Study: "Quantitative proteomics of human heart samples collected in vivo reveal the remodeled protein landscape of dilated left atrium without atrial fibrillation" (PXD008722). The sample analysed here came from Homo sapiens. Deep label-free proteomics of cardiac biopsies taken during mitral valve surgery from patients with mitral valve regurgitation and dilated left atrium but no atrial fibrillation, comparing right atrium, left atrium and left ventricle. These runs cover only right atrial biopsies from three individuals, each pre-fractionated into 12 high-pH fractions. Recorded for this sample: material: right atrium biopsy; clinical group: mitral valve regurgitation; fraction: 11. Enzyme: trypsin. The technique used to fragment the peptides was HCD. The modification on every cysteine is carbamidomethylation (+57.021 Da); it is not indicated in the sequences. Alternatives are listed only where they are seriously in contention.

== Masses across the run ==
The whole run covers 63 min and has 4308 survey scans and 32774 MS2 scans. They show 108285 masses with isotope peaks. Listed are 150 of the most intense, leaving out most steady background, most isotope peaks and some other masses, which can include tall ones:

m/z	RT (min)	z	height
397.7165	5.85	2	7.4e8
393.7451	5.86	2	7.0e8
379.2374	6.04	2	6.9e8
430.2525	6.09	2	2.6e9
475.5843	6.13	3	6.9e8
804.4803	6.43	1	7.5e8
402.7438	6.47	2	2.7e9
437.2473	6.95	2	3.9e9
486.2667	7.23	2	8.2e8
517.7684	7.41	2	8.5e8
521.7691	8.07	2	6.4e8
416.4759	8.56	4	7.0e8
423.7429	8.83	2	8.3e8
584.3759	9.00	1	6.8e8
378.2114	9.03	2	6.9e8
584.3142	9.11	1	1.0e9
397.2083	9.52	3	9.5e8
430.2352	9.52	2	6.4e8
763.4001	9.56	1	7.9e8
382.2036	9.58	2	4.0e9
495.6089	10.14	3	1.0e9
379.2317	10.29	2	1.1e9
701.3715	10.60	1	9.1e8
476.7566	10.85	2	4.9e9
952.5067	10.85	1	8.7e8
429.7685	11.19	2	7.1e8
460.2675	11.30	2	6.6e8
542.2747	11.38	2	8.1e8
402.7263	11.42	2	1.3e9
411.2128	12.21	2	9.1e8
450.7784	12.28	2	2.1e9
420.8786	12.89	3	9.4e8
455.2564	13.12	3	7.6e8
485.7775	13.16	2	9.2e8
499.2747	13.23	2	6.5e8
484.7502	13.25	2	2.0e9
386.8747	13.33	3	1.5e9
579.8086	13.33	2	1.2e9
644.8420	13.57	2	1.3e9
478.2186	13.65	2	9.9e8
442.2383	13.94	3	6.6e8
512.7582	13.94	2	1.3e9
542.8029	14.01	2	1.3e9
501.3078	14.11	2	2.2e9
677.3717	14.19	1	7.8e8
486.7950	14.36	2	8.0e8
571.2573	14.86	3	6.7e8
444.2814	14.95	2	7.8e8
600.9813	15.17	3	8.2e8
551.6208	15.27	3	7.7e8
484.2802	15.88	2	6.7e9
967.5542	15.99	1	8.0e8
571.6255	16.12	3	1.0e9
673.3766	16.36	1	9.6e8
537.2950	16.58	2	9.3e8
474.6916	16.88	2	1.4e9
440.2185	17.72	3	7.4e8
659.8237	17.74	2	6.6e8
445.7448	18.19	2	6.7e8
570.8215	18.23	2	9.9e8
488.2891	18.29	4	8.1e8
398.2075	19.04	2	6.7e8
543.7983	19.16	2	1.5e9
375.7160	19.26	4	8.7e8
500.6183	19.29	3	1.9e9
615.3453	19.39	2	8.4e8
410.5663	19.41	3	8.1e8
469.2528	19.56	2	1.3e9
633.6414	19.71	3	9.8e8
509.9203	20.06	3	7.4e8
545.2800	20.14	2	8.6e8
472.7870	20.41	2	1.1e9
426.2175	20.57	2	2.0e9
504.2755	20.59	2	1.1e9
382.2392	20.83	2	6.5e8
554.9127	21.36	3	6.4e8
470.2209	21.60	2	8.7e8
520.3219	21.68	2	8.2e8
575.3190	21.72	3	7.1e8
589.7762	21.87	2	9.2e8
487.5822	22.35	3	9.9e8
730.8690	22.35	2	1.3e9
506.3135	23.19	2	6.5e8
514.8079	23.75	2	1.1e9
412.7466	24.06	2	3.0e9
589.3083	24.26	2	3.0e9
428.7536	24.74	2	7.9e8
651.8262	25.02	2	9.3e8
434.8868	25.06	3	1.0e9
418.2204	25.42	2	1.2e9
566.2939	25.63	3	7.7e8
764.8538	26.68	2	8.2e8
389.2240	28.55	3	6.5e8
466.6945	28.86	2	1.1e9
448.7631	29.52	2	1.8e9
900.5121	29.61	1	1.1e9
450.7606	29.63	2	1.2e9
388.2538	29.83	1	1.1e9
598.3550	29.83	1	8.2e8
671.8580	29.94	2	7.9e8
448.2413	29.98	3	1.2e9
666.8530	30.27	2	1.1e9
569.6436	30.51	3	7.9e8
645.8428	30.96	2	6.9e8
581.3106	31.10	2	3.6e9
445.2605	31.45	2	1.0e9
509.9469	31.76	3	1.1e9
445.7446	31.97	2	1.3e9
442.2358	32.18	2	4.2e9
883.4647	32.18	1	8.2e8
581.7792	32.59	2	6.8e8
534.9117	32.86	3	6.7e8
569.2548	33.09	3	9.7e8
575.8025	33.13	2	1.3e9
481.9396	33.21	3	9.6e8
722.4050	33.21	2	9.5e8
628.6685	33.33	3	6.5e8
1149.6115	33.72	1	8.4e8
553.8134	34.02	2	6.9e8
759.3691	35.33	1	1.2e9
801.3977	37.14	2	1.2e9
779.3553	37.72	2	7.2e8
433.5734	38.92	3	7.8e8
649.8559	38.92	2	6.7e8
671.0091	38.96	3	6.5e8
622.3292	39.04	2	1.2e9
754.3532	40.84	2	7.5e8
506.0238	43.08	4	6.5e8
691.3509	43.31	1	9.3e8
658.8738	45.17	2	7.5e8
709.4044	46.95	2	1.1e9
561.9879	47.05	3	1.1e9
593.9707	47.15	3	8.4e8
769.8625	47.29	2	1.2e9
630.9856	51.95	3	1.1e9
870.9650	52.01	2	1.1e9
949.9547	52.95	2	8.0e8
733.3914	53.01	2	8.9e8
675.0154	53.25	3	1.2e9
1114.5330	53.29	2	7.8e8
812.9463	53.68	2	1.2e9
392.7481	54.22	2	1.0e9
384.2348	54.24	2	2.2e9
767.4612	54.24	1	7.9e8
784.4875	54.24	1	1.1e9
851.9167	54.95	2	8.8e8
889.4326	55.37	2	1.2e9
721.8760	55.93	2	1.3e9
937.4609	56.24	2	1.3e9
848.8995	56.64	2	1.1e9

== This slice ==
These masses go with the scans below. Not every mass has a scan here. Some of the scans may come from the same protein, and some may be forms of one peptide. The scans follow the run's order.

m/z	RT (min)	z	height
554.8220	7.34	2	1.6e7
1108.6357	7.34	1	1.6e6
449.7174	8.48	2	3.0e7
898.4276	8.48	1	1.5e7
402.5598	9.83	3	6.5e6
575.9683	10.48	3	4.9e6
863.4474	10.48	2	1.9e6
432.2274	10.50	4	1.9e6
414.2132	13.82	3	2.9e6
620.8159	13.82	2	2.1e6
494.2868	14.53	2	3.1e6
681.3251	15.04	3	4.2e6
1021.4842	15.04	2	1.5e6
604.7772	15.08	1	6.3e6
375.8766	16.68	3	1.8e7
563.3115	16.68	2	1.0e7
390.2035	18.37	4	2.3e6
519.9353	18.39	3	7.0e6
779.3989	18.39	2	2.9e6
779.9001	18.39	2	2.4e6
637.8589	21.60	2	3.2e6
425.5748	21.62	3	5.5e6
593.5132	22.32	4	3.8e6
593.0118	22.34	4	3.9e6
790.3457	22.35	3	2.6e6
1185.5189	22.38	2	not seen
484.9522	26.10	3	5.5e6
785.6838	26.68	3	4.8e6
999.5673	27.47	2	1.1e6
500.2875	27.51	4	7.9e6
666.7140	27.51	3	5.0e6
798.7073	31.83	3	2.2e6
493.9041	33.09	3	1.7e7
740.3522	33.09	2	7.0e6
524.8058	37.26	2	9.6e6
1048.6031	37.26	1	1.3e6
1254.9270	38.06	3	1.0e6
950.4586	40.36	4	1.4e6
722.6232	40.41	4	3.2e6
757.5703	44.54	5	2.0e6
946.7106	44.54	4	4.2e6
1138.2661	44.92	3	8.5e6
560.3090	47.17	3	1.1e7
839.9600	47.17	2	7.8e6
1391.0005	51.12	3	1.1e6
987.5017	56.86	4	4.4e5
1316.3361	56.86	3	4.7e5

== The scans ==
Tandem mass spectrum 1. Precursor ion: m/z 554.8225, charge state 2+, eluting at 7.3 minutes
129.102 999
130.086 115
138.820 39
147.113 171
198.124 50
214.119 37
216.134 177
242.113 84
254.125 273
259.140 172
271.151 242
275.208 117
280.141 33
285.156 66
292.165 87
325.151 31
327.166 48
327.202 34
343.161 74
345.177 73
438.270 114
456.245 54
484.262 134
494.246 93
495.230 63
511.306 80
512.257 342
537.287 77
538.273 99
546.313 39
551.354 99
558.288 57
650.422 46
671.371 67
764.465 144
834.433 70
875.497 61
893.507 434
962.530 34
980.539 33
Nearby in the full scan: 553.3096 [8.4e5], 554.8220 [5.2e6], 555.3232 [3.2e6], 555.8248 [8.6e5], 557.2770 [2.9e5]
Potential peptides:
* SKENVLYKK, very strong, 99%
Assigned peaks:
129.102 y1-H2O
893.507 y7
216.134 b2
147.113 y1
764.465 y6
275.208 y2
130.086 y1-NH3
438.270 y3
551.354 y4
511.306 y8++
343.161 internal-ENV
345.177 b3
834.433 b7
671.371 b6
875.497 y7-H2O
558.288 b5
456.245 internal-ENVL
198.124 b2-H2O
327.166 b3-H2O
650.422 y5
546.313 prec-NH3++
327.202 internal-NVL
962.530 b8
325.151 internal-ENV-H2O

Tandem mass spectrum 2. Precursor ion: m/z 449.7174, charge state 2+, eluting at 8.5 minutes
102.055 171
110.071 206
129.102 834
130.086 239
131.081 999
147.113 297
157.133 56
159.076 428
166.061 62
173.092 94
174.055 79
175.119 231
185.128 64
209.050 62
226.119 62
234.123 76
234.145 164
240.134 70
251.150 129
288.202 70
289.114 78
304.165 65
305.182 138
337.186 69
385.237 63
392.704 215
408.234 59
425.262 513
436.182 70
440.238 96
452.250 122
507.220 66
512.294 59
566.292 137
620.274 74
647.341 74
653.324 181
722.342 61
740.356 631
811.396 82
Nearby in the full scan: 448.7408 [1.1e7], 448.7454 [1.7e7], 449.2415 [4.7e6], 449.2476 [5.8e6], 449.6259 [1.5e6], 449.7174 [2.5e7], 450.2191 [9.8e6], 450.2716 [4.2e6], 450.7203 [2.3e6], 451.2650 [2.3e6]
Potential peptides:
* SASSNFASK, very strong, 99%
Assigned peaks:
131.081 a2
129.102 y1-H2O
740.356 y7
159.076 b2
147.113 y1
130.086 y1-NH3
653.324 y6
234.145 y2
305.182 y3
566.292 y5
452.250 y4
811.396 y8
289.114 internal-SSN
436.182 internal-SSNF
722.342 y7-H2O

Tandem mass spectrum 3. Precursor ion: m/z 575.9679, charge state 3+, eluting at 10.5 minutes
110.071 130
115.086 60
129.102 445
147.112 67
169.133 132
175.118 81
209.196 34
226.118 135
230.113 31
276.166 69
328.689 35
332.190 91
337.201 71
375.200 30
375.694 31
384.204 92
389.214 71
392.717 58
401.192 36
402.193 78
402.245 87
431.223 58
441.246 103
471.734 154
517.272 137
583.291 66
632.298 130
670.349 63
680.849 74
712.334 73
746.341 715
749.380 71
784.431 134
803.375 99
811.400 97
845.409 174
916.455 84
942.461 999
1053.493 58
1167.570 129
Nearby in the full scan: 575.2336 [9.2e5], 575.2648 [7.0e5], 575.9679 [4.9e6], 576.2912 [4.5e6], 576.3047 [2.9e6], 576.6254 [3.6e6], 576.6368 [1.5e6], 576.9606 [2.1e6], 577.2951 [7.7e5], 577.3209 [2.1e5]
Potential peptides:
* KNTKSPQPVNDDNIR, very strong, 99%
Assigned peaks:
942.461 y8
746.341 y6
845.409 y7
471.734 y8++
517.272 y4
226.118 b2-NH3
784.431 b7
632.298 y5
1167.570 y10
441.246 b8++
384.204 b7-NH3++
402.245 y3
175.118 y1
1053.493 y9-NH3
431.223 internal-NTKS
392.717 b7++
328.689 b6++

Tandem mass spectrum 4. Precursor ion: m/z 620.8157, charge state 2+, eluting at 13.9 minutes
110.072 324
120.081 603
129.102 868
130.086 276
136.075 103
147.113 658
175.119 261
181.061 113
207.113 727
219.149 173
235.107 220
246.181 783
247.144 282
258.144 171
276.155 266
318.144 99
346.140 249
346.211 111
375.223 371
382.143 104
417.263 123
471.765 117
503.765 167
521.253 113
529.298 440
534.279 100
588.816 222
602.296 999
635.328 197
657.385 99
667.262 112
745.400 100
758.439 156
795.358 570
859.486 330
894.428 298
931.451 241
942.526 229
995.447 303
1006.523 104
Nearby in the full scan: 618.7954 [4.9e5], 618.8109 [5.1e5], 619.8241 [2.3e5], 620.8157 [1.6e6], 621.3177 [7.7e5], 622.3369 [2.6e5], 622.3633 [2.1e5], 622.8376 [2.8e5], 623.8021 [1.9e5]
Potential peptides:
* SFM(+15.99)TTKPADVK, very strong, 99%
Assigned peaks:
129.102 y1-H2O
246.181 y2
207.113 a2
147.113 y1
120.081 Imm-F
529.298 y5
859.486 y8
995.447 b9
130.086 y1-NH3
931.451 b9-CH4SO
942.526 y9-CH4SO
588.816 prec-CH4SO++
235.107 b2
503.765 y9++
758.439 y7
471.765 y9-CH4SO++
382.143 b3
1006.523 y9
318.144 b3-CH4SO

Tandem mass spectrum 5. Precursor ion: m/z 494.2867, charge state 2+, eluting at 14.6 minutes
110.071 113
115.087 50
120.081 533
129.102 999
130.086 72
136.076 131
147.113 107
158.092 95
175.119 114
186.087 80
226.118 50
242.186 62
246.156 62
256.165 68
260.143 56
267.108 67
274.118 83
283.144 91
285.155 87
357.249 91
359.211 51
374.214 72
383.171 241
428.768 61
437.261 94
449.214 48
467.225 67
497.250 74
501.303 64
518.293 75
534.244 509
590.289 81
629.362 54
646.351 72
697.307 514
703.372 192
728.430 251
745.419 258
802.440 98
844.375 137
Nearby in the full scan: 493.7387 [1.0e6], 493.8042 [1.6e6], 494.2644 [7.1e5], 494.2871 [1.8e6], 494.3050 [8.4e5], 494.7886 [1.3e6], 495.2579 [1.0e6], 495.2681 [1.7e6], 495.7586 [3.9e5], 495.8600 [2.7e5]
Potential peptides:
* MKVQGSPLK, strong, 90%
Assigned peaks:
129.102 y1-H2O
728.430 y7
147.113 y1
357.249 y3
130.086 y1-NH3
501.303 y5
242.186 y2-H2O
428.768 y8++
260.143 b2
629.362 y6
359.211 b3

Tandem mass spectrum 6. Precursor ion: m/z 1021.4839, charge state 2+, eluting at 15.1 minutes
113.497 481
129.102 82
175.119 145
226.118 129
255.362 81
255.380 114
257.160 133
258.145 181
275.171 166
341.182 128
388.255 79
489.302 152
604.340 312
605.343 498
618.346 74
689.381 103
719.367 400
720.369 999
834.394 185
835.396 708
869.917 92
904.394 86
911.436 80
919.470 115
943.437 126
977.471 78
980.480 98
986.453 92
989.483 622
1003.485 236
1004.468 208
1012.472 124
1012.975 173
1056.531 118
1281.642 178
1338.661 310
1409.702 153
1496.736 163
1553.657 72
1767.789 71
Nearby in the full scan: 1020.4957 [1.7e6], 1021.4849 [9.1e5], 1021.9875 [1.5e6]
Potential peptides:
* GVM(+15.99)GGQSAGPQHTEAETIQK, very strong, 99%
Assigned peaks:
989.483 prec-CH4SO++
1338.661 y12
258.145 y2-NH3
1281.642 y11
1012.975 prec-NH3++
275.171 y2
1496.736 y14
1409.702 y13
489.302 y4
257.160 y2-H2O
226.118 internal-AGP
943.437 y18++
1012.472 prec-H2O++
1056.531 y9
919.470 y8
689.381 y6
869.917 y17++
129.102 a2
911.436 y18-CH4SO++
388.255 y3
618.346 y5
1553.657 b16
1767.789 b18

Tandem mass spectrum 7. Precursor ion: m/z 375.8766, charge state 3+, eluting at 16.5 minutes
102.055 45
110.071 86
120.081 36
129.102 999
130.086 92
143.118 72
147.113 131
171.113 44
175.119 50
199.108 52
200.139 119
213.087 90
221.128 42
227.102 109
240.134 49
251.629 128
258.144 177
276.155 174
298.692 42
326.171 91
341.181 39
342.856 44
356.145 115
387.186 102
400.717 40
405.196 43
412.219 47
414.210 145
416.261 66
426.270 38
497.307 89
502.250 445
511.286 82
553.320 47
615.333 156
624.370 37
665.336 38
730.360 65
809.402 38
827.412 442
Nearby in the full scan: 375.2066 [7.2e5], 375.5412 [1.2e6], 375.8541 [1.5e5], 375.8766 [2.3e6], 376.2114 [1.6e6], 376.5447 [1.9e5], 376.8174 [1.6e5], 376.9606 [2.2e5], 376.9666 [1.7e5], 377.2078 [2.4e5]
Potential peptides:
* VAKPDLPEEK, very strong, 99%
Assigned peaks:
129.102 y1-H2O
502.250 y4
827.412 y7
258.144 y2-H2O
276.155 y2
615.333 y5
414.210 y7++
147.113 y1
251.629 y4++
200.139 internal-AK
356.145 internal-PEE
227.102 internal-PE
387.186 y3-H2O
130.086 y1-NH3
326.171 internal-PDL
213.087 internal-PD
511.286 b5
143.118 a2
730.360 y6
199.108 internal-PE-CO
412.219 internal-AKPD
102.055 Imm-E
171.113 b2
405.196 y3
341.181 internal-KPD
809.402 y7-H2O
624.370 b6

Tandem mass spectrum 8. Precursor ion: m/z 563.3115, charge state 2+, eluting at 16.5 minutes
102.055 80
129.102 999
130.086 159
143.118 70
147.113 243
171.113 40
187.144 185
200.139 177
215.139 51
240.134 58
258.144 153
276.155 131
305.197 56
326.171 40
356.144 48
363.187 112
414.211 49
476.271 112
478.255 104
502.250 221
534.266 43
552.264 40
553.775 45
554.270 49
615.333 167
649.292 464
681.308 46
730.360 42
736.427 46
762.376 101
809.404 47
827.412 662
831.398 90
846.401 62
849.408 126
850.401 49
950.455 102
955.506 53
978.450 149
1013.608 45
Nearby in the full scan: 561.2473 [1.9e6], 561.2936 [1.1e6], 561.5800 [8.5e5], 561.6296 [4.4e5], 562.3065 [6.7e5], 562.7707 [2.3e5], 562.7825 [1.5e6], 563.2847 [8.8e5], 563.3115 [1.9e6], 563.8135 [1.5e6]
Same neutral mass as scan 7, at another charge and at about the same time. The peaks in common include scan 7's b2, y1, y2, y4, y5, y6, y7 and y7++.
Potential peptides:
* VAKPDLPEEK, very strong, 99%
Assigned peaks:
129.102 y1-H2O
827.412 y7
147.113 y1
502.250 y4
615.333 y5
130.086 y1-NH3
258.144 y2-H2O
276.155 y2
478.255 y8++
102.055 Imm-E
143.118 a2
955.506 y8
414.211 y7++
356.144 internal-PEE
809.404 y7-H2O
681.308 internal-PDLPEE
730.360 y6
326.171 internal-PDL
171.113 b2
552.264 internal-PDLPE
Another precursor seems to contribute: RTFEDISEK, 2+, precursor 562.78. Ions: y3 363.187, y4 476.271, b4 534.266, b5 649.292, b6 762.376, b7 849.408, b8 978.450

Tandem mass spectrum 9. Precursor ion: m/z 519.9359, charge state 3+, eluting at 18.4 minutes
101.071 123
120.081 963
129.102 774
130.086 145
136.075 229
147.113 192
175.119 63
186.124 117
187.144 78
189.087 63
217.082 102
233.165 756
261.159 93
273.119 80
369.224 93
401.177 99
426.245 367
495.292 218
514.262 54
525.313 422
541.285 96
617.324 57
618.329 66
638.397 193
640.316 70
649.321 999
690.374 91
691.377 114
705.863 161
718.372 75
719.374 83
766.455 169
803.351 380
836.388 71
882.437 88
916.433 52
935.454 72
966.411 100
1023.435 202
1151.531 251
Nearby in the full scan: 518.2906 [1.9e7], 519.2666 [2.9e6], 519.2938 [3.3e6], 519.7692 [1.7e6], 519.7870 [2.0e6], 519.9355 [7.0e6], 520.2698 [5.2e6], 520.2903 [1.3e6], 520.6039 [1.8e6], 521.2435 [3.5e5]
Potential peptides:
* FISEVSREDYGKK, strong, 90%
Assigned peaks:
649.321 y11++
120.081 Imm-F
129.102 y1-H2O
233.165 a2
136.075 Imm-Y
495.292 y4
147.113 y1
705.863 y12++
130.086 y1-NH3
186.124 internal-GK
217.082 internal-SE
401.177 internal-RED
541.285 y9++
261.159 b2
640.316 y11-H2O++
189.087 internal-SE-CO
514.262 prec-NH3+++

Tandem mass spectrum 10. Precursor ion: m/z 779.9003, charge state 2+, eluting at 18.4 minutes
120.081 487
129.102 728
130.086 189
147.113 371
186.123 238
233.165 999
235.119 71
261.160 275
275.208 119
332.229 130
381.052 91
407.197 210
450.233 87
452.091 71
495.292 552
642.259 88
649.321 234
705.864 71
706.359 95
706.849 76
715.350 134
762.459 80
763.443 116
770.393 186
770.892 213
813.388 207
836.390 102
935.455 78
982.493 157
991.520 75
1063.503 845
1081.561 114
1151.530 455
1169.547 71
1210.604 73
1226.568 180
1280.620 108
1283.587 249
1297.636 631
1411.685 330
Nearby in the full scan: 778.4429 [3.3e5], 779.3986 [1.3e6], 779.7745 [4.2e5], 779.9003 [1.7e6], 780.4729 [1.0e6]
Potential peptides:
* FISEVSREDYGKK picked at isotope +1, very strong, 99%
Assigned peaks:
233.165 a2
1063.503 b9
129.102 y1-H2O
1297.636 y11
495.292 y4
120.081 Imm-F
147.113 y1
1411.685 b12
261.160 b2
1283.587 b11
186.123 internal-GK
649.321 y11++
770.892 prec-NH3++
130.086 y1-NH3
770.393 prec-H2O++
1226.568 b10
982.493 y8
332.229 y3
275.208 y2
1081.561 y9
1280.620 y11-NH3
706.359 y12++ M+1
1210.604 y10
705.864 y12++

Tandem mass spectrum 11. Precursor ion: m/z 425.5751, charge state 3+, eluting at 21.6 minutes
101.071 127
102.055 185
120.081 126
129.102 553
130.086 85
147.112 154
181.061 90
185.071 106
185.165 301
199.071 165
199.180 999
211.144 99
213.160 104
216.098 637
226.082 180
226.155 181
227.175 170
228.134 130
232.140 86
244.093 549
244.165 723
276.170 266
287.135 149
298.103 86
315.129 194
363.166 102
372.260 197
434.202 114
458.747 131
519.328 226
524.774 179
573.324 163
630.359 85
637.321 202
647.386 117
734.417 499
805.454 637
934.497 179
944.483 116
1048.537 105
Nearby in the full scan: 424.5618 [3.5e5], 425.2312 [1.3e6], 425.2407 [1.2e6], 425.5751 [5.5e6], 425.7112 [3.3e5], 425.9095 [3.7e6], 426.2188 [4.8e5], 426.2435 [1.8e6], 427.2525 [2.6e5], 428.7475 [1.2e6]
Potential peptides:
* IINEASQFKPK, very strong, 99%
Assigned peaks:
199.180 a2
244.165 y2
216.098 internal-SQ
805.454 y7
129.102 y1-H2O
244.093 internal-NE
734.417 y6
276.170 internal-FK
519.328 y4
372.260 y3
315.129 internal-NEA
102.055 Imm-E
226.155 y2-H2O
226.082 internal-NE-H2O
524.774 y9++
934.497 y8
227.175 b2
147.112 y1
287.135 internal-ASQ
458.747 y8-H2O++
228.134 internal-IN
101.071 Imm-Q
120.081 Imm-F
647.386 y5
434.202 internal-ASQF
1048.537 y9
363.166 internal-SQF
630.359 y5-NH3
130.086 y1-NH3

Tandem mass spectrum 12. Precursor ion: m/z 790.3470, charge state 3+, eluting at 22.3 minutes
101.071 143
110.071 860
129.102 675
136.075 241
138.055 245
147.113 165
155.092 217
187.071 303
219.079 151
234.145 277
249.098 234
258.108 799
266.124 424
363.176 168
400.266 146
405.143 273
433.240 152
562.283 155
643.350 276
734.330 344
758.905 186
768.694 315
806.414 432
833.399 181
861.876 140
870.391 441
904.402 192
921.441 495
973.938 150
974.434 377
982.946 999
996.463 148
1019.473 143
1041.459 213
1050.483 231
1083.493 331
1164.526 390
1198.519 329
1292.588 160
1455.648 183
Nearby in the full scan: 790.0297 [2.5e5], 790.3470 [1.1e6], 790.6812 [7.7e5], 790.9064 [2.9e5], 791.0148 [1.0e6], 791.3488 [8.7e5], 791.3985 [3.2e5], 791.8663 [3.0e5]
Potential peptides:
* ADAM(+15.99)PQHFYQNEDYNERPK, very strong, 99%
Assigned peaks:
982.946 y15++
110.071 Imm-H
258.108 b3
129.102 y1-H2O
921.441 y7
870.391 y13++
806.414 y6
1164.526 y9
974.434 y15-NH3++
187.071 b2
643.350 y5
405.143 b4
136.075 Imm-Y
1050.483 y8
1455.648 y11
363.176 internal-PQH
147.113 y1
1292.588 y10
219.079 internal-AM(+15.99)
973.938 y15-H2O++
400.266 y3
101.071 Imm-Q
861.876 y13-NH3++
Another precursor seems to contribute: HQGVM(+15.99)VGMGQKDSYVGDEAQSK, 3+, precursor 789.69. Ions: y2 234.145, b2 266.124, y4 433.240, y5 562.283, y7 734.330, y8 833.399, y9 996.463, b10 1041.459, y10 1083.493, y11 1198.519

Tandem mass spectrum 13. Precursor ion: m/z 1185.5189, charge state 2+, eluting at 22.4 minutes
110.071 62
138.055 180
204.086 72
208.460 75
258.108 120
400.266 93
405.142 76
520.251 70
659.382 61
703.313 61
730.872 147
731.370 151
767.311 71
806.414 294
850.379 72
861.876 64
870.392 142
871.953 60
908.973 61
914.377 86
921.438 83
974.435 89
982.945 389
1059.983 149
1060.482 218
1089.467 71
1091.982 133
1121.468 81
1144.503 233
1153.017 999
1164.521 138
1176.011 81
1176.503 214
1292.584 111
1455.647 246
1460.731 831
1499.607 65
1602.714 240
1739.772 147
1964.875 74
Potential peptides:
* ADAM(+15.99)PQHFYQNEDYNERPK picked at isotope +1, very strong, 99%
Assigned peaks:
1153.017 prec-CH4SO++
982.945 y15++
806.414 y6
1455.647 y11
1602.714 y12
1060.482 y17-CH4SO++ M+1
1176.503 prec-NH3++
1059.983 y17-CH4SO++
1739.772 y13
870.392 y13++
1164.521 y9
1091.982 y17++
258.108 b3
1292.584 y10
400.266 y3
974.435 y15-NH3++
914.377 b8
921.438 y7
1176.011 prec-H2O++
405.142 b4
1964.875 y15
850.379 b8-CH4SO
767.311 b7
1499.607 b13-CH4SO
861.876 y13-NH3++
110.071 Imm-H
703.313 b7-CH4SO

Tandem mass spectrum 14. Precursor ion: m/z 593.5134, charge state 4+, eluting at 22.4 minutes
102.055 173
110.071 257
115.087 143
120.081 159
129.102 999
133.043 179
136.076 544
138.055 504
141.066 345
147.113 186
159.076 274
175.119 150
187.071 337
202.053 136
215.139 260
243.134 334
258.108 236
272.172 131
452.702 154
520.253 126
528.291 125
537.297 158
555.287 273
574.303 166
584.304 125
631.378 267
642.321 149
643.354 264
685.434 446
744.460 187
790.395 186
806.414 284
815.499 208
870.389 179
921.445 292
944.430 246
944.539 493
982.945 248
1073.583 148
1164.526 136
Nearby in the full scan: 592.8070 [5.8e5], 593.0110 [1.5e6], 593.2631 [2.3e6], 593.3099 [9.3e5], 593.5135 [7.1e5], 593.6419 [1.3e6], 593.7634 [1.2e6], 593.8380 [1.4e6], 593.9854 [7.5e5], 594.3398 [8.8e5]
Potential peptides:
* ADAM(+15.99)PQHFYQNEDYNERPK picked at isotope +2, very strong, 98%
Assigned peaks:
129.102 y1-H2O
136.076 Imm-Y
187.071 b2
921.445 y7
806.414 y6
159.076 a2
643.354 y5
110.071 Imm-H
982.945 y15++
258.108 b3
147.113 y1
870.389 y13++
102.055 Imm-E
120.081 Imm-F
1164.526 y9

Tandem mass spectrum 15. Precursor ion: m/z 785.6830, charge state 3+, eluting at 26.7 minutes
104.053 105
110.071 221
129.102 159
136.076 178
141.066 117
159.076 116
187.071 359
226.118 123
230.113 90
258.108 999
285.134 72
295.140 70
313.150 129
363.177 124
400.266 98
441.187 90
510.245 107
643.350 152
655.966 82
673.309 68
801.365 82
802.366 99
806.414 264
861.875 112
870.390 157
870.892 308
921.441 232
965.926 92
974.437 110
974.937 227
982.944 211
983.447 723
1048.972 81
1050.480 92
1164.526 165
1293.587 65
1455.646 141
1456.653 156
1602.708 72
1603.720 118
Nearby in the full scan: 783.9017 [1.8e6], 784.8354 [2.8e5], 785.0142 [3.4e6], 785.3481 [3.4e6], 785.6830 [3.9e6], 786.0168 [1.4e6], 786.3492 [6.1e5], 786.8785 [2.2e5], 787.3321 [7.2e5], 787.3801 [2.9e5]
Potential peptides:
* ADAMPQHFYQNEDYNERPK picked at isotope +2, very strong, 98%
Assigned peaks:
258.108 b3
983.447 y15++ M+1
187.071 b2
870.892 y13++ M+1
806.414 y6
921.441 y7
974.937 y15-NH3++ M+1
110.071 Imm-H
982.944 y15++
136.076 Imm-Y
1164.526 y9
129.102 y1-H2O
870.390 y13++
1456.653 y11 M+1
643.350 y5
1455.646 y11
363.177 internal-PQH
226.118 internal-PQ
1603.720 y12 M+1
159.076 a2
861.875 y13-NH3++
974.437 y15-NH3++
510.245 internal-PQHF
104.053 Imm-M
802.366 internal-PQHFYQ M+1
400.266 y3
1050.480 y8
441.187 b8-NH3++
230.113 a3
801.365 internal-PQHFYQ
1602.708 y12
285.134 internal-HF
673.309 internal-PQHFY

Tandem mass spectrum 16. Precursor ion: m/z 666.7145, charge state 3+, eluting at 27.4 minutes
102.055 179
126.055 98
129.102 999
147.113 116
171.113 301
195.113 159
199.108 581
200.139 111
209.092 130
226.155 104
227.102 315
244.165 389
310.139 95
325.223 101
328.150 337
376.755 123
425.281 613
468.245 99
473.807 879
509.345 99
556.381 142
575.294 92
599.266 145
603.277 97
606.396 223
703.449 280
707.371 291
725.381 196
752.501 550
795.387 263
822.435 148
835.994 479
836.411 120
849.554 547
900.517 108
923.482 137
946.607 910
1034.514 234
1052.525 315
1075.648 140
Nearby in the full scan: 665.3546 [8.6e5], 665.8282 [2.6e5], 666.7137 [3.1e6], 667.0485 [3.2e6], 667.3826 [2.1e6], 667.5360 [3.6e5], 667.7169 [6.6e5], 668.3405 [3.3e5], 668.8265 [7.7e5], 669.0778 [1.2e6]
Potential peptides:
* TPEPSSPVKEPPPVLAKPK, very strong, 99%
Assigned peaks:
129.102 y1-H2O
946.607 y9
473.807 y9++
425.281 y8++
199.108 b2
752.501 y7
849.554 y8
835.994 y16++
244.165 y2
328.150 b3
227.102 internal-PE
1052.525 b10
171.113 a2
795.387 b8
1034.514 b10-H2O
606.396 internal-PPVLAK
102.055 Imm-E
195.113 internal-PP
599.266 b6
556.381 y5
1075.648 y10
923.482 b9
209.092 internal-PE-H2O
376.755 y7++
147.113 y1
200.139 internal-AK
900.517 y17++
226.155 y2-H2O
325.223 internal-PVK
509.345 internal-PVLAK
468.245 internal-PSSPV
310.139 b3-H2O
575.294 b11++

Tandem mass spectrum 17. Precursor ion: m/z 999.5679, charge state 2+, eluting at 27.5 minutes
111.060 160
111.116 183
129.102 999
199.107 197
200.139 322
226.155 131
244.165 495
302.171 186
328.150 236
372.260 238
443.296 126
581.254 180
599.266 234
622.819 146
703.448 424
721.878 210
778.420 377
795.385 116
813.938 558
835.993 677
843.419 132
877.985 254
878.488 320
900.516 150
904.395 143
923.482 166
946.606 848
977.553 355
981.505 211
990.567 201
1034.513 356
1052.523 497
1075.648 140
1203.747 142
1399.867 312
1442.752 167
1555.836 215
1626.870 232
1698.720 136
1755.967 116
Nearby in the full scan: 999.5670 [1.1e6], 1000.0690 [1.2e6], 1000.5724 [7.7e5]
The same neutral mass as scan 16, at another charge and at about the same time. The peaks in common include scan 16's b8, b9, b10, y2, y9, y10, y16++ and y17++.
Potential peptides:
* TPEPSSPVKEPPPVLAKPK, strong, 90%
* PTEPSSPVKEPPPVLAKPK, very weak, 5%
Assigned peaks (best match):
129.102 y1-H2O
946.606 y9
835.993 y16++
813.938 b16++
1052.523 b10
244.165 y2
778.420 b15++
1034.513 b10-H2O
200.139 internal-AK
878.488 b17++ M+1
1399.867 y13
877.985 b17++
372.260 y3
328.150 b3
599.266 b6
1626.870 b16
1555.836 b15
721.878 b14++
990.567 prec-H2O++
199.107 b2
581.254 b6-H2O
1442.752 b14
923.482 b9
900.516 y17++
1203.747 y11
1075.648 y10
226.155 y2-H2O
443.296 y4
795.385 b8

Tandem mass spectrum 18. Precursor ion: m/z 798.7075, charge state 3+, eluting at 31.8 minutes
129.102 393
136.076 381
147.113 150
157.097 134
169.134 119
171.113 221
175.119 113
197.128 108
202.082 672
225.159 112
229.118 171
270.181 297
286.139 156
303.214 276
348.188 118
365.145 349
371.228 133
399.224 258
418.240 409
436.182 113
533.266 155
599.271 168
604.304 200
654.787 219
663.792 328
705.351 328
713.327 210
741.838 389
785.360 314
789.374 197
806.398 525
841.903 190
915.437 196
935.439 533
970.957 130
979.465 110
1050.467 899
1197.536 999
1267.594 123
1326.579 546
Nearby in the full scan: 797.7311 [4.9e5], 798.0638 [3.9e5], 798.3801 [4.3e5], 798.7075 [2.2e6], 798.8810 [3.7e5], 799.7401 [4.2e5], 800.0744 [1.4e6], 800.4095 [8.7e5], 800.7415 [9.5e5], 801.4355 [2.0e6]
Potential peptides:
* SNYAQFISNTSASNADKM(+15.99)VSNK picked at isotope +1, strong, 90%
Assigned peaks:
202.082 b2
129.102 y1-H2O
741.838 y14++
136.076 Imm-Y
365.145 b3
785.360 y15++
915.437 y17++
841.903 y16++
147.113 y1
970.957 y18-NH3++
1267.594 y12
348.188 y3
436.182 b4
979.465 y18++

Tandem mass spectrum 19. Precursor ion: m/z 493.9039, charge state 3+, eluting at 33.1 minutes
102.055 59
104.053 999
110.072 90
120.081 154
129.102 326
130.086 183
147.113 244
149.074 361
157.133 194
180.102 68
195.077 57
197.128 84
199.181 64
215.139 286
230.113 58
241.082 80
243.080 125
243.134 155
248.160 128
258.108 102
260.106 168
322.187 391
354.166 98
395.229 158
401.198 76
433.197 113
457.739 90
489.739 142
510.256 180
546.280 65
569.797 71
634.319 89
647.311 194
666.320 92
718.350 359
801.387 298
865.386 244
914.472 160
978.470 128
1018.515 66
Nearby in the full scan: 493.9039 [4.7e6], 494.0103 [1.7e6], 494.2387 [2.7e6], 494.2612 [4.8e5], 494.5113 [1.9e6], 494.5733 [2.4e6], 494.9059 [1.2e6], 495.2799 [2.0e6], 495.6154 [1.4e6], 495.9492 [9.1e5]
Potential peptides:
* MQELLM(+15.99)AHDFTK, very strong, 99%
Assigned peaks:
104.053 Imm-M
718.350 y6
129.102 y1-H2O
801.387 y7-CH4SO
215.139 internal-EL-CO
865.386 y7
147.113 y1
647.311 y5
130.086 y1-NH3
510.256 y4
260.106 b2
914.472 y8-CH4SO
395.229 y3
243.134 internal-EL
120.081 Imm-F
489.739 y8++
978.470 y8
248.160 y2
243.080 b2-NH3
433.197 y7++
258.108 internal-QE
666.320 y11-NH3++
110.072 Imm-H
457.739 y8-CH4SO++
401.198 y7-CH4SO++
546.280 y9++
102.055 Imm-E
230.113 internal-QE-CO

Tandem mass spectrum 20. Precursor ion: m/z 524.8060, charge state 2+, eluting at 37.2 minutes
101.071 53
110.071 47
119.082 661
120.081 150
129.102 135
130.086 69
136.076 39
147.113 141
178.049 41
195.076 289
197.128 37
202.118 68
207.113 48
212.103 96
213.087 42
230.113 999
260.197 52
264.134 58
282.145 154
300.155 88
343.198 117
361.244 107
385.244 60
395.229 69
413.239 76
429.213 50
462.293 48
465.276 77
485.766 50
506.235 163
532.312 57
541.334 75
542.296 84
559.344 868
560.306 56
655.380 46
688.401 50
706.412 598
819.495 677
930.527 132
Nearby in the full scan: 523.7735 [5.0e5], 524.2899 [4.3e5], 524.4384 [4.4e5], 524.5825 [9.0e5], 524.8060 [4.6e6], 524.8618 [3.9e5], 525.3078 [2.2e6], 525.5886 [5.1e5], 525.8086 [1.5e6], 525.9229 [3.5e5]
Potential peptides:
* TQIFPTTIK, very strong, 99%
Assigned peaks:
230.113 b2
559.344 y5
819.495 y7
706.412 y6
282.145 internal-PTT-H2O
120.081 Imm-F
147.113 y1
129.102 y1-H2O
930.527 y8-NH3
343.198 b3
361.244 y3
212.103 b2-H2O
300.155 internal-PTT
465.276 y8-H2O++
413.239 internal-PTTI
541.334 y5-H2O
130.086 y1-NH3
202.118 a2
101.071 Imm-Q
260.197 y2
688.401 y6-H2O
462.293 y4
213.087 b2-NH3

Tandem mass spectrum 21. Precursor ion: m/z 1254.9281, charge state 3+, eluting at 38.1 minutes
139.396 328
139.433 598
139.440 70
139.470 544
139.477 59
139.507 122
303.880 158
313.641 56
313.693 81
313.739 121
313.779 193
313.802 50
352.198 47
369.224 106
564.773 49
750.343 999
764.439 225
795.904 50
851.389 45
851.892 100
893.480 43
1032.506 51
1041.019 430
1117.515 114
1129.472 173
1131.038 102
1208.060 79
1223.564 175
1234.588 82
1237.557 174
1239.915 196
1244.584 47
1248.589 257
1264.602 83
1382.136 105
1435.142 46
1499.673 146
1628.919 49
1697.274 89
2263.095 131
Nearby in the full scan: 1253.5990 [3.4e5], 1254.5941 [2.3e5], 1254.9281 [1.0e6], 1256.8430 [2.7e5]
Potential peptides:
* RREAEQAASEAAGGDTTPGSSPSSLYYEEPLGQPPR picked at isotope +1, weak, 60%
Assigned peaks:
750.343 b15++
1248.589 prec-H2O+++
764.439 y7
1499.673 b15
2263.095 y21
369.224 y3
1382.136 y27++
851.892 b17++ M+1
1697.274 b33++
564.773 b10++
352.198 y3-NH3
1435.142 b28++
851.389 b17++
893.480 y8

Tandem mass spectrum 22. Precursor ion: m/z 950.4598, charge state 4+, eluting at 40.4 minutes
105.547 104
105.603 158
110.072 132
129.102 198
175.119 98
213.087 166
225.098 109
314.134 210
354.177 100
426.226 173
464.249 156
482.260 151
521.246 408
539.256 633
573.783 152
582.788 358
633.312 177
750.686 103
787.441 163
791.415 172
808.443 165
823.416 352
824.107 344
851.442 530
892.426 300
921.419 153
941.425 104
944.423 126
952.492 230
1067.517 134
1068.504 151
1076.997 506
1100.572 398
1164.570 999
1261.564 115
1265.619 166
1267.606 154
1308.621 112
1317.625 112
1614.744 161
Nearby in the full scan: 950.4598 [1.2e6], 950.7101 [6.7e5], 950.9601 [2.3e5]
Potential peptides:
* HSQSVPQQPEDEAKPHEVEPPSVTPDTPATM(+15.99)FLR picked at isotope +1, strong, 85%
Assigned peaks:
1164.570 y10
539.256 b5
851.442 y7
1076.997 b19++
521.246 b14+++
1100.572 y10-CH4SO
582.788 y10++
823.416 y15++
892.426 b8
952.492 y8
314.134 internal-TPD
633.312 y11++
426.226 y7++
791.415 y15-CH4SO++
213.087 internal-PD
1265.619 y11
787.441 y7-CH4SO
573.783 y10-H2O++
482.260 internal-PPSVT
1067.517 y9
110.072 Imm-H
1308.621 b24-H2O++
1317.625 b24++
225.098 b2
750.686 b20+++
354.177 internal-PQQ
175.119 y1

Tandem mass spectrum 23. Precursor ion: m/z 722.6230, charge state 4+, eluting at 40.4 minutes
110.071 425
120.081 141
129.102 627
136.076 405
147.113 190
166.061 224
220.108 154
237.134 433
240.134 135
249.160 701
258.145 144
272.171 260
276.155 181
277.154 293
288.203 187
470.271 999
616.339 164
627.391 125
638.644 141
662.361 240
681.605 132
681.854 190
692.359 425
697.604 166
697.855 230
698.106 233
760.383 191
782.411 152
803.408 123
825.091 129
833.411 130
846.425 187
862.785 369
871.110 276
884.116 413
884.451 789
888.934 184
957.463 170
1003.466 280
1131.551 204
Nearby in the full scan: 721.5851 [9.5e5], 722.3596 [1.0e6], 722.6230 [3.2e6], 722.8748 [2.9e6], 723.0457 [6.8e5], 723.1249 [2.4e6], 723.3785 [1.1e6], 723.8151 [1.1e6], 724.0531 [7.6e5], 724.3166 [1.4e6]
Potential peptides:
* YILKDDILHDTSLTQKDQGQGLEEK, strong, 90%
Assigned peaks:
249.160 a2
129.102 y1-H2O
110.071 Imm-H
136.076 Imm-Y
277.154 b2
1003.466 y9
871.110 y23+++
760.383 y7
681.854 y24++++
147.113 y1
888.934 y16++
276.155 y2
957.463 y17++
616.339 b5-NH3
258.145 y2-H2O
638.644 y17+++
833.411 y22+++

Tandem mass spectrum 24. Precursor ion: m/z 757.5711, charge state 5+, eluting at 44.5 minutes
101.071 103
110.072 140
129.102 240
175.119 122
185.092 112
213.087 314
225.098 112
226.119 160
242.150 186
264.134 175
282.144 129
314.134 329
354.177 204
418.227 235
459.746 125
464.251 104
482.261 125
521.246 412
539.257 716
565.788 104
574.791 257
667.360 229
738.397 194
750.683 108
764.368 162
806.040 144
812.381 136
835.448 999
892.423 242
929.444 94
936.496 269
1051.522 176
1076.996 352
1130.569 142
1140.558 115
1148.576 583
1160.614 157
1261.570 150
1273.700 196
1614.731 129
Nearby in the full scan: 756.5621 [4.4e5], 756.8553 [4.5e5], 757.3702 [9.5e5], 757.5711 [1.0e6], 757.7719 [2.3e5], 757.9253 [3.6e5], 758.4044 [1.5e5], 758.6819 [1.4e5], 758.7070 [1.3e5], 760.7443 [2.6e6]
Potential peptides:
* HSQSVPQQPEDEAKPHEVEPPSVTPDTPATMFLR picked at isotope +2, strong, 90%
Assigned peaks:
835.448 y7
539.257 b5
1148.576 y10
521.246 b14+++
1076.996 b19++
314.134 internal-TPD
213.087 internal-PD
936.496 y8
574.791 y10++
892.423 b8
418.227 y7++
667.360 y5
354.177 internal-PQQ
738.397 y6
1051.522 y9
264.134 internal-PPS-H2O
764.368 b7
226.119 internal-PQ
1130.569 y10-H2O
110.072 Imm-H
282.144 internal-PPS
482.261 internal-PPSVT
459.746 y8-H2O++
175.119 y1
225.098 b2
185.092 internal-PS
750.683 b20+++
565.788 y10-H2O++
101.071 Imm-Q

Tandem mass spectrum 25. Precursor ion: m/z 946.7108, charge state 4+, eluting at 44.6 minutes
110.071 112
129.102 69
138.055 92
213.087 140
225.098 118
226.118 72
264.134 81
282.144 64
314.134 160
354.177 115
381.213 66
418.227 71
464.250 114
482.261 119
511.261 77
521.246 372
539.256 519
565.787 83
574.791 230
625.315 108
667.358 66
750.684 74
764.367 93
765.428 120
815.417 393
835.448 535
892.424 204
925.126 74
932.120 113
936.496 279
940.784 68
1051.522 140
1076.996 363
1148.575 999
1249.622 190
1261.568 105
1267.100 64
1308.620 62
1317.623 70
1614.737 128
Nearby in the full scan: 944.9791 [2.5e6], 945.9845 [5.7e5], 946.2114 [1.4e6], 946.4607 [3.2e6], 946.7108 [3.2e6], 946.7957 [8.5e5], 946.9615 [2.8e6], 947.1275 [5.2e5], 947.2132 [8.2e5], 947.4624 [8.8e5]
Potential peptides:
* HSQSVPQQPEDEAKPHEVEPPSVTPDTPATMFLR picked at isotope +2, strong, 90%
Assigned peaks:
1148.575 y10
835.448 y7
539.256 b5
815.417 y15++
521.246 b14+++
1076.996 b19++
936.496 y8
574.791 y10++
892.424 b8
1249.622 y11
314.134 internal-TPD
213.087 internal-PD
1051.522 y9
482.261 internal-PPSVT
225.098 b2
354.177 internal-PQQ
110.071 Imm-H
625.315 y11++
764.367 b7
565.787 y10-H2O++
264.134 internal-PPS-H2O
511.261 a5
750.684 b20+++
226.118 internal-PQ
418.227 y7++
1317.623 b24++
667.358 y5
381.213 internal-PPSV
1267.100 b23++
282.144 internal-PPS
1308.620 b24-H2O++

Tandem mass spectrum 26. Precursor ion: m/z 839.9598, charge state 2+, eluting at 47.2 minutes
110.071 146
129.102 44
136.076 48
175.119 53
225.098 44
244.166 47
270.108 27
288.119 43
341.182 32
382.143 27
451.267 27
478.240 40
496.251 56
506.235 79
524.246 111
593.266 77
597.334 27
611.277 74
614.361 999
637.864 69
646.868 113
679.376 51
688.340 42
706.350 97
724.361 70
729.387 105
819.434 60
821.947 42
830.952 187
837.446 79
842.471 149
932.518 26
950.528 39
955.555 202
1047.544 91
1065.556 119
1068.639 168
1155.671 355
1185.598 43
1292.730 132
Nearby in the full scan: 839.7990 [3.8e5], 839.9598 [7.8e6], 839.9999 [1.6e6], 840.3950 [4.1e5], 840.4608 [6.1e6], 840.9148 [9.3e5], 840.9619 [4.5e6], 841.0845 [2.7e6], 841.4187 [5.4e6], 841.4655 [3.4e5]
Potential peptides:
* ETGVHSLLIDPLTQR, very strong, 99%
Assigned peaks:
614.361 y5
1155.671 y10
955.555 y8
830.952 prec-H2O++
1068.639 y9
842.471 y7
110.071 Imm-H
1292.730 y11
1065.556 b10
646.868 y11++
524.246 b5
729.387 y6
706.350 b7-H2O
1047.544 b10-H2O
506.235 b5-H2O
837.446 b8
593.266 b6-H2O
611.277 b6
724.361 b7
637.864 y11-H2O++
819.434 b8-H2O
496.251 a5
175.119 y1
225.098 internal-HS
288.119 b3
950.528 b9
597.334 y5-NH3
451.267 internal-HSLL
270.108 b3-H2O
932.518 b9-H2O

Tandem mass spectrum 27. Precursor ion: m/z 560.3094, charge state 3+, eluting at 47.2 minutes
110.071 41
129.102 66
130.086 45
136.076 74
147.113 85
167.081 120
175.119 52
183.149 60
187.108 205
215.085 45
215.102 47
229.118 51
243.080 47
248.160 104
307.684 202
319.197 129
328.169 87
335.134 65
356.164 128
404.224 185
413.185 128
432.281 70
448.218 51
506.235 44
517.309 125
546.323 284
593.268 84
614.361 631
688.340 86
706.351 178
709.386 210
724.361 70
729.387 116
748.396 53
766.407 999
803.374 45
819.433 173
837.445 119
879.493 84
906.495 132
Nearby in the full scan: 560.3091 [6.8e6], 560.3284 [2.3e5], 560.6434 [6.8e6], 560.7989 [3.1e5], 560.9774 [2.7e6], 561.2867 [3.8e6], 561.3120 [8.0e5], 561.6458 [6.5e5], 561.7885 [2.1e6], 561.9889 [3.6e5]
Same neutral mass as scan 26, at another charge and at about the same time. Recurring here: scan 26's b7, b8, y1, y5 and y6.
Potential peptides:
* ETGVHSLLIDPLTQR, very strong, 99%
Assigned peaks:
614.361 y5
307.684 y5++
404.224 y3
706.351 b7-H2O
819.433 b8-H2O
517.309 y4
837.445 b8
729.387 y6
593.268 b6-H2O
724.361 b7
175.119 y1
506.235 b5-H2O
110.071 Imm-H

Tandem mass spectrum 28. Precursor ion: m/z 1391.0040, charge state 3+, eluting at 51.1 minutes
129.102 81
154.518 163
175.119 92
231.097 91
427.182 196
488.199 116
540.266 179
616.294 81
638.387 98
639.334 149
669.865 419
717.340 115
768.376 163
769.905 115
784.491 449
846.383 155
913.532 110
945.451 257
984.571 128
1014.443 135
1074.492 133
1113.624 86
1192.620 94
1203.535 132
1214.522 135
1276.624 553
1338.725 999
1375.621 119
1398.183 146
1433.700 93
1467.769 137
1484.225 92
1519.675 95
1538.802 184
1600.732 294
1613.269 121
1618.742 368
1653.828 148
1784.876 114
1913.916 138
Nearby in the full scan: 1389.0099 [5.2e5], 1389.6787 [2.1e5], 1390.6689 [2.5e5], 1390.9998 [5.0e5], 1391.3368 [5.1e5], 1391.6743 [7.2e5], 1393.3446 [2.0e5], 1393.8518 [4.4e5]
Potential peptides:
* TEEQKTEVEETAGSVPAEELVEMDAEPQEAEPAKELVK picked at isotope +1, very strong, 99%
Assigned peaks:
1338.725 y12
1276.624 y23++
784.491 y7
669.865 y12++
1618.742 b15
1600.732 b15-H2O
945.451 b8
427.182 internal-PAEE
1538.802 y14
540.266 internal-PAEEL
846.383 b7
639.334 internal-PAEELV
1653.828 y15
1398.183 y26++
1913.916 y17
1467.769 y13
1014.443 b19-NH3++
1074.492 b9
1203.535 b10
984.571 y9
1613.269 y30++
1375.621 b12
488.199 b4
769.905 y14++
717.340 b6
1784.876 y16
913.532 y8
638.387 internal-PAKELV
1519.675 b14
1433.700 y27++
1484.225 y28++
231.097 b2
1113.624 y10
616.294 b5
129.102 y1-H2O

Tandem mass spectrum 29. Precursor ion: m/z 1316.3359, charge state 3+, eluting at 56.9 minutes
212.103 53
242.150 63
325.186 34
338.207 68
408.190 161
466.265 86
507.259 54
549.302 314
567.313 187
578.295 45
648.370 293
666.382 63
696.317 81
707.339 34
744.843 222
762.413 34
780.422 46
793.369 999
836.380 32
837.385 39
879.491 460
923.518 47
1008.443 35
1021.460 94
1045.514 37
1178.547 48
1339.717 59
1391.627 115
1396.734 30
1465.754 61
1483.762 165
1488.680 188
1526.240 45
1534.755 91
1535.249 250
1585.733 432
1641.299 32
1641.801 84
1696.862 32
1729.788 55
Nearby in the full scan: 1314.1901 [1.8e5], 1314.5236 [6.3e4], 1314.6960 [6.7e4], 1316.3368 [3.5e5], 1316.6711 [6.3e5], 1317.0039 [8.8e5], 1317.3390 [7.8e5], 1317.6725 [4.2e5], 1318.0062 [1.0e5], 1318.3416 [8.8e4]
Potential peptides:
* (-17.03)-QLLQTVNVPIIDGAKEVSSLEGSPPPCLGQEEAVCTK, strong, 90%
Assigned peaks:
793.369 y14++
879.491 b8
1585.733 y14
549.302 b5-H2O
648.370 b6-H2O
1535.249 y29++ M+1
744.843 y13++
1488.680 y13
567.313 b5
1483.762 b29-NH3++
408.190 y3
1391.627 y12
1021.460 y9
1534.755 y29++
466.265 b4
1641.801 y31++ M+1
696.317 y12++
338.207 b3
242.150 internal-LQ
666.382 b6
1729.788 y16
507.259 y4
1178.547 y22-H2O++
780.422 b7
578.295 y5
1526.240 y29-NH3++
707.339 y6
762.413 b7-H2O
1641.299 y31++
836.380 y7

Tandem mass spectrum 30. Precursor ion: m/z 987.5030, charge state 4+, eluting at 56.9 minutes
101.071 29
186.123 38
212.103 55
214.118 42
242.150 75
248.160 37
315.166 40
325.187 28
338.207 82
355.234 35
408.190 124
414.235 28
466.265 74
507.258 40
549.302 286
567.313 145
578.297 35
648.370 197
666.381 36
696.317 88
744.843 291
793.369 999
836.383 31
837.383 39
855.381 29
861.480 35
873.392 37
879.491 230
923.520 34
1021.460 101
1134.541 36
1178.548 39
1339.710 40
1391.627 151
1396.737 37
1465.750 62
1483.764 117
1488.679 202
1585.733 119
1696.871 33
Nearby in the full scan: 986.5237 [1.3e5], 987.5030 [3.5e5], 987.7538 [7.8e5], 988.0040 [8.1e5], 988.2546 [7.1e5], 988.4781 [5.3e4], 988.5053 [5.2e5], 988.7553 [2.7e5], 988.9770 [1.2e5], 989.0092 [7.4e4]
Same neutral mass as scan 29, at another charge and at about the same time. Shared peaks include scan 29's y7, y9, y12, y12++, y13, y13++, y14 and y14++.
Potential peptides:
* (-17.03)-QLLQTVNVPIIDGAKEVSSLEGSPPPCLGQEEAVCTK, strong, 90%
Assigned peaks:
793.369 y14++
744.843 y13++
549.302 b5-H2O
879.491 b8
1488.679 y13
648.370 b6-H2O
1391.627 y12
567.313 b5
408.190 y3
1585.733 y14
1483.764 b29-NH3++
1021.460 y9
696.317 y12++
338.207 b3
242.150 internal-LQ
466.265 b4
214.118 internal-VN
507.258 y4
315.166 internal-TVN
1178.548 y22-H2O++
186.123 internal-VN-CO
248.160 y2
1134.541 y10
666.381 b6
861.480 b8-H2O
578.297 y5
355.234 internal-LLQ
836.383 y7
101.071 Imm-Q
414.235 internal-TVNV

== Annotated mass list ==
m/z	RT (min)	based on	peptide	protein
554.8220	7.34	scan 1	SKENVLYKK	PSMC1
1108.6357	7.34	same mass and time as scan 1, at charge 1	SKENVLYKK	PSMC1
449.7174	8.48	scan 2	SASSNFASK	CMYA5
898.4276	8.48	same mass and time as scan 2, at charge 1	SASSNFASK	CMYA5
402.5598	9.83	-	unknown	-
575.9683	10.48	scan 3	KNTKSPQPVNDDNIR	MYPN
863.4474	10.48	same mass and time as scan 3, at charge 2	KNTKSPQPVNDDNIR	MYPN
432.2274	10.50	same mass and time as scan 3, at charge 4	KNTKSPQPVNDDNIR	MYPN
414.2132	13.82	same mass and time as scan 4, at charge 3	SFM(+15.99)TTKPADVK	CMYA5
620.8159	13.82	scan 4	SFM(+15.99)TTKPADVK	CMYA5
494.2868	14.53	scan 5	MKVQGSPLK	AKAP12
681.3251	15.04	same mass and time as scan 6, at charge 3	GVM(+15.99)GGQSAGPQHTEAETIQK	USO1
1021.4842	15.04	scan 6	GVM(+15.99)GGQSAGPQHTEAETIQK	USO1
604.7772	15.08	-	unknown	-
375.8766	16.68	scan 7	VAKPDLPEEK	CMYA5
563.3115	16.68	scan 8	VAKPDLPEEK	CMYA5
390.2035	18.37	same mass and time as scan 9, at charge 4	FISEVSREDYGKK	CMYA5
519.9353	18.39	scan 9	FISEVSREDYGKK	CMYA5
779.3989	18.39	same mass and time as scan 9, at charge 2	FISEVSREDYGKK	CMYA5
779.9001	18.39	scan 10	FISEVSREDYGKK picked at isotope +1	CMYA5
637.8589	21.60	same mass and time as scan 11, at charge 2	IINEASQFKPK	CMYA5
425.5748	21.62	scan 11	IINEASQFKPK	CMYA5
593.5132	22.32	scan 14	ADAM(+15.99)PQHFYQNEDYNERPK picked at isotope +2	CMYA5
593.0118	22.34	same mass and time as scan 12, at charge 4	ADAM(+15.99)PQHFYQNEDYNERPK	CMYA5
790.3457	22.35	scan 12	ADAM(+15.99)PQHFYQNEDYNERPK	CMYA5
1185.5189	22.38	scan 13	ADAM(+15.99)PQHFYQNEDYNERPK picked at isotope +1	CMYA5
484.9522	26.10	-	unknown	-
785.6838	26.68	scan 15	ADAMPQHFYQNEDYNERPK picked at isotope +2	CMYA5
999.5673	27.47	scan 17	TPEPSSPVKEPPPVLAKPK	MYPN
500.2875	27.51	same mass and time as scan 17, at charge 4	TPEPSSPVKEPPPVLAKPK	MYPN
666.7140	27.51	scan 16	TPEPSSPVKEPPPVLAKPK	MYPN
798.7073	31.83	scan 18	SNYAQFISNTSASNADKM(+15.99)VSNK picked at isotope +1	CMYA5
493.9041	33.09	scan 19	MQELLM(+15.99)AHDFTK	EHD2
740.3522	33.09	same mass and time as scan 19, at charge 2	MQELLM(+15.99)AHDFTK	EHD2
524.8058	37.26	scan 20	TQIFPTTIK	CMYA5
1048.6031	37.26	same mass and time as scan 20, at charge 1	TQIFPTTIK	CMYA5
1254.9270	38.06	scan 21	RREAEQAASEAAGGDTTPGSSPSSLYYEEPLGQPPR picked at isotope +1 (uncertain)	MYPN, if the peptide is right
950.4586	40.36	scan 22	HSQSVPQQPEDEAKPHEVEPPSVTPDTPATM(+15.99)FLR picked at isotope +1	CMYA5
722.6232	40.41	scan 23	YILKDDILHDTSLTQKDQGQGLEEK	CMYA5
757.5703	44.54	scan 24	HSQSVPQQPEDEAKPHEVEPPSVTPDTPATMFLR picked at isotope +2	CMYA5
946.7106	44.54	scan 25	HSQSVPQQPEDEAKPHEVEPPSVTPDTPATMFLR picked at isotope +2	CMYA5
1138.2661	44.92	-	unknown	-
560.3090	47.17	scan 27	ETGVHSLLIDPLTQR	MYPN
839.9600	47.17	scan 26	ETGVHSLLIDPLTQR	MYPN
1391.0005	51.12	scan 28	TEEQKTEVEETAGSVPAEELVEMDAEPQEAEPAKELVK picked at isotope +1	AKAP12
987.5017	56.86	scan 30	(-17.03)-QLLQTVNVPIIDGAKEVSSLEGSPPPCLGQEEAVCTK	AKAP12
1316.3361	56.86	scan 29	(-17.03)-QLLQTVNVPIIDGAKEVSSLEGSPPPCLGQEEAVCTK	AKAP12

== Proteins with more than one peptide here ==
- Scans 2, 4, 7, 8, 9, 10, 11, 12, 13, 14, 15, 18, 20, 22, 23, 24 and 25: 10 peptides of Cardiomyopathy-associated protein 5 (CMYA5, Q8N3K9). These scans cover residues 359-392, 815-825, 1868-1878, 2161-2170, 2280-2292, 2390-2398, 2510-2528, 2890-2911, 3168-3176 and 3241-3265 of its 4069 residues.
- Scans 3, 16, 17, 26 and 27: 3 peptides of Myopalladin (MYPN, Q86TC9). These scans cover residues 639-657, 863-877 and 1125-1139 of its 1320 residues. Scan 21 may belong here too.
- Scans 5, 28, 29 and 30: 3 peptides of A-kinase anchor protein 12 (AKAP12, Q02952). These scans cover residues 428-465, 509-517 and 1373-1409 of its 1782 residues.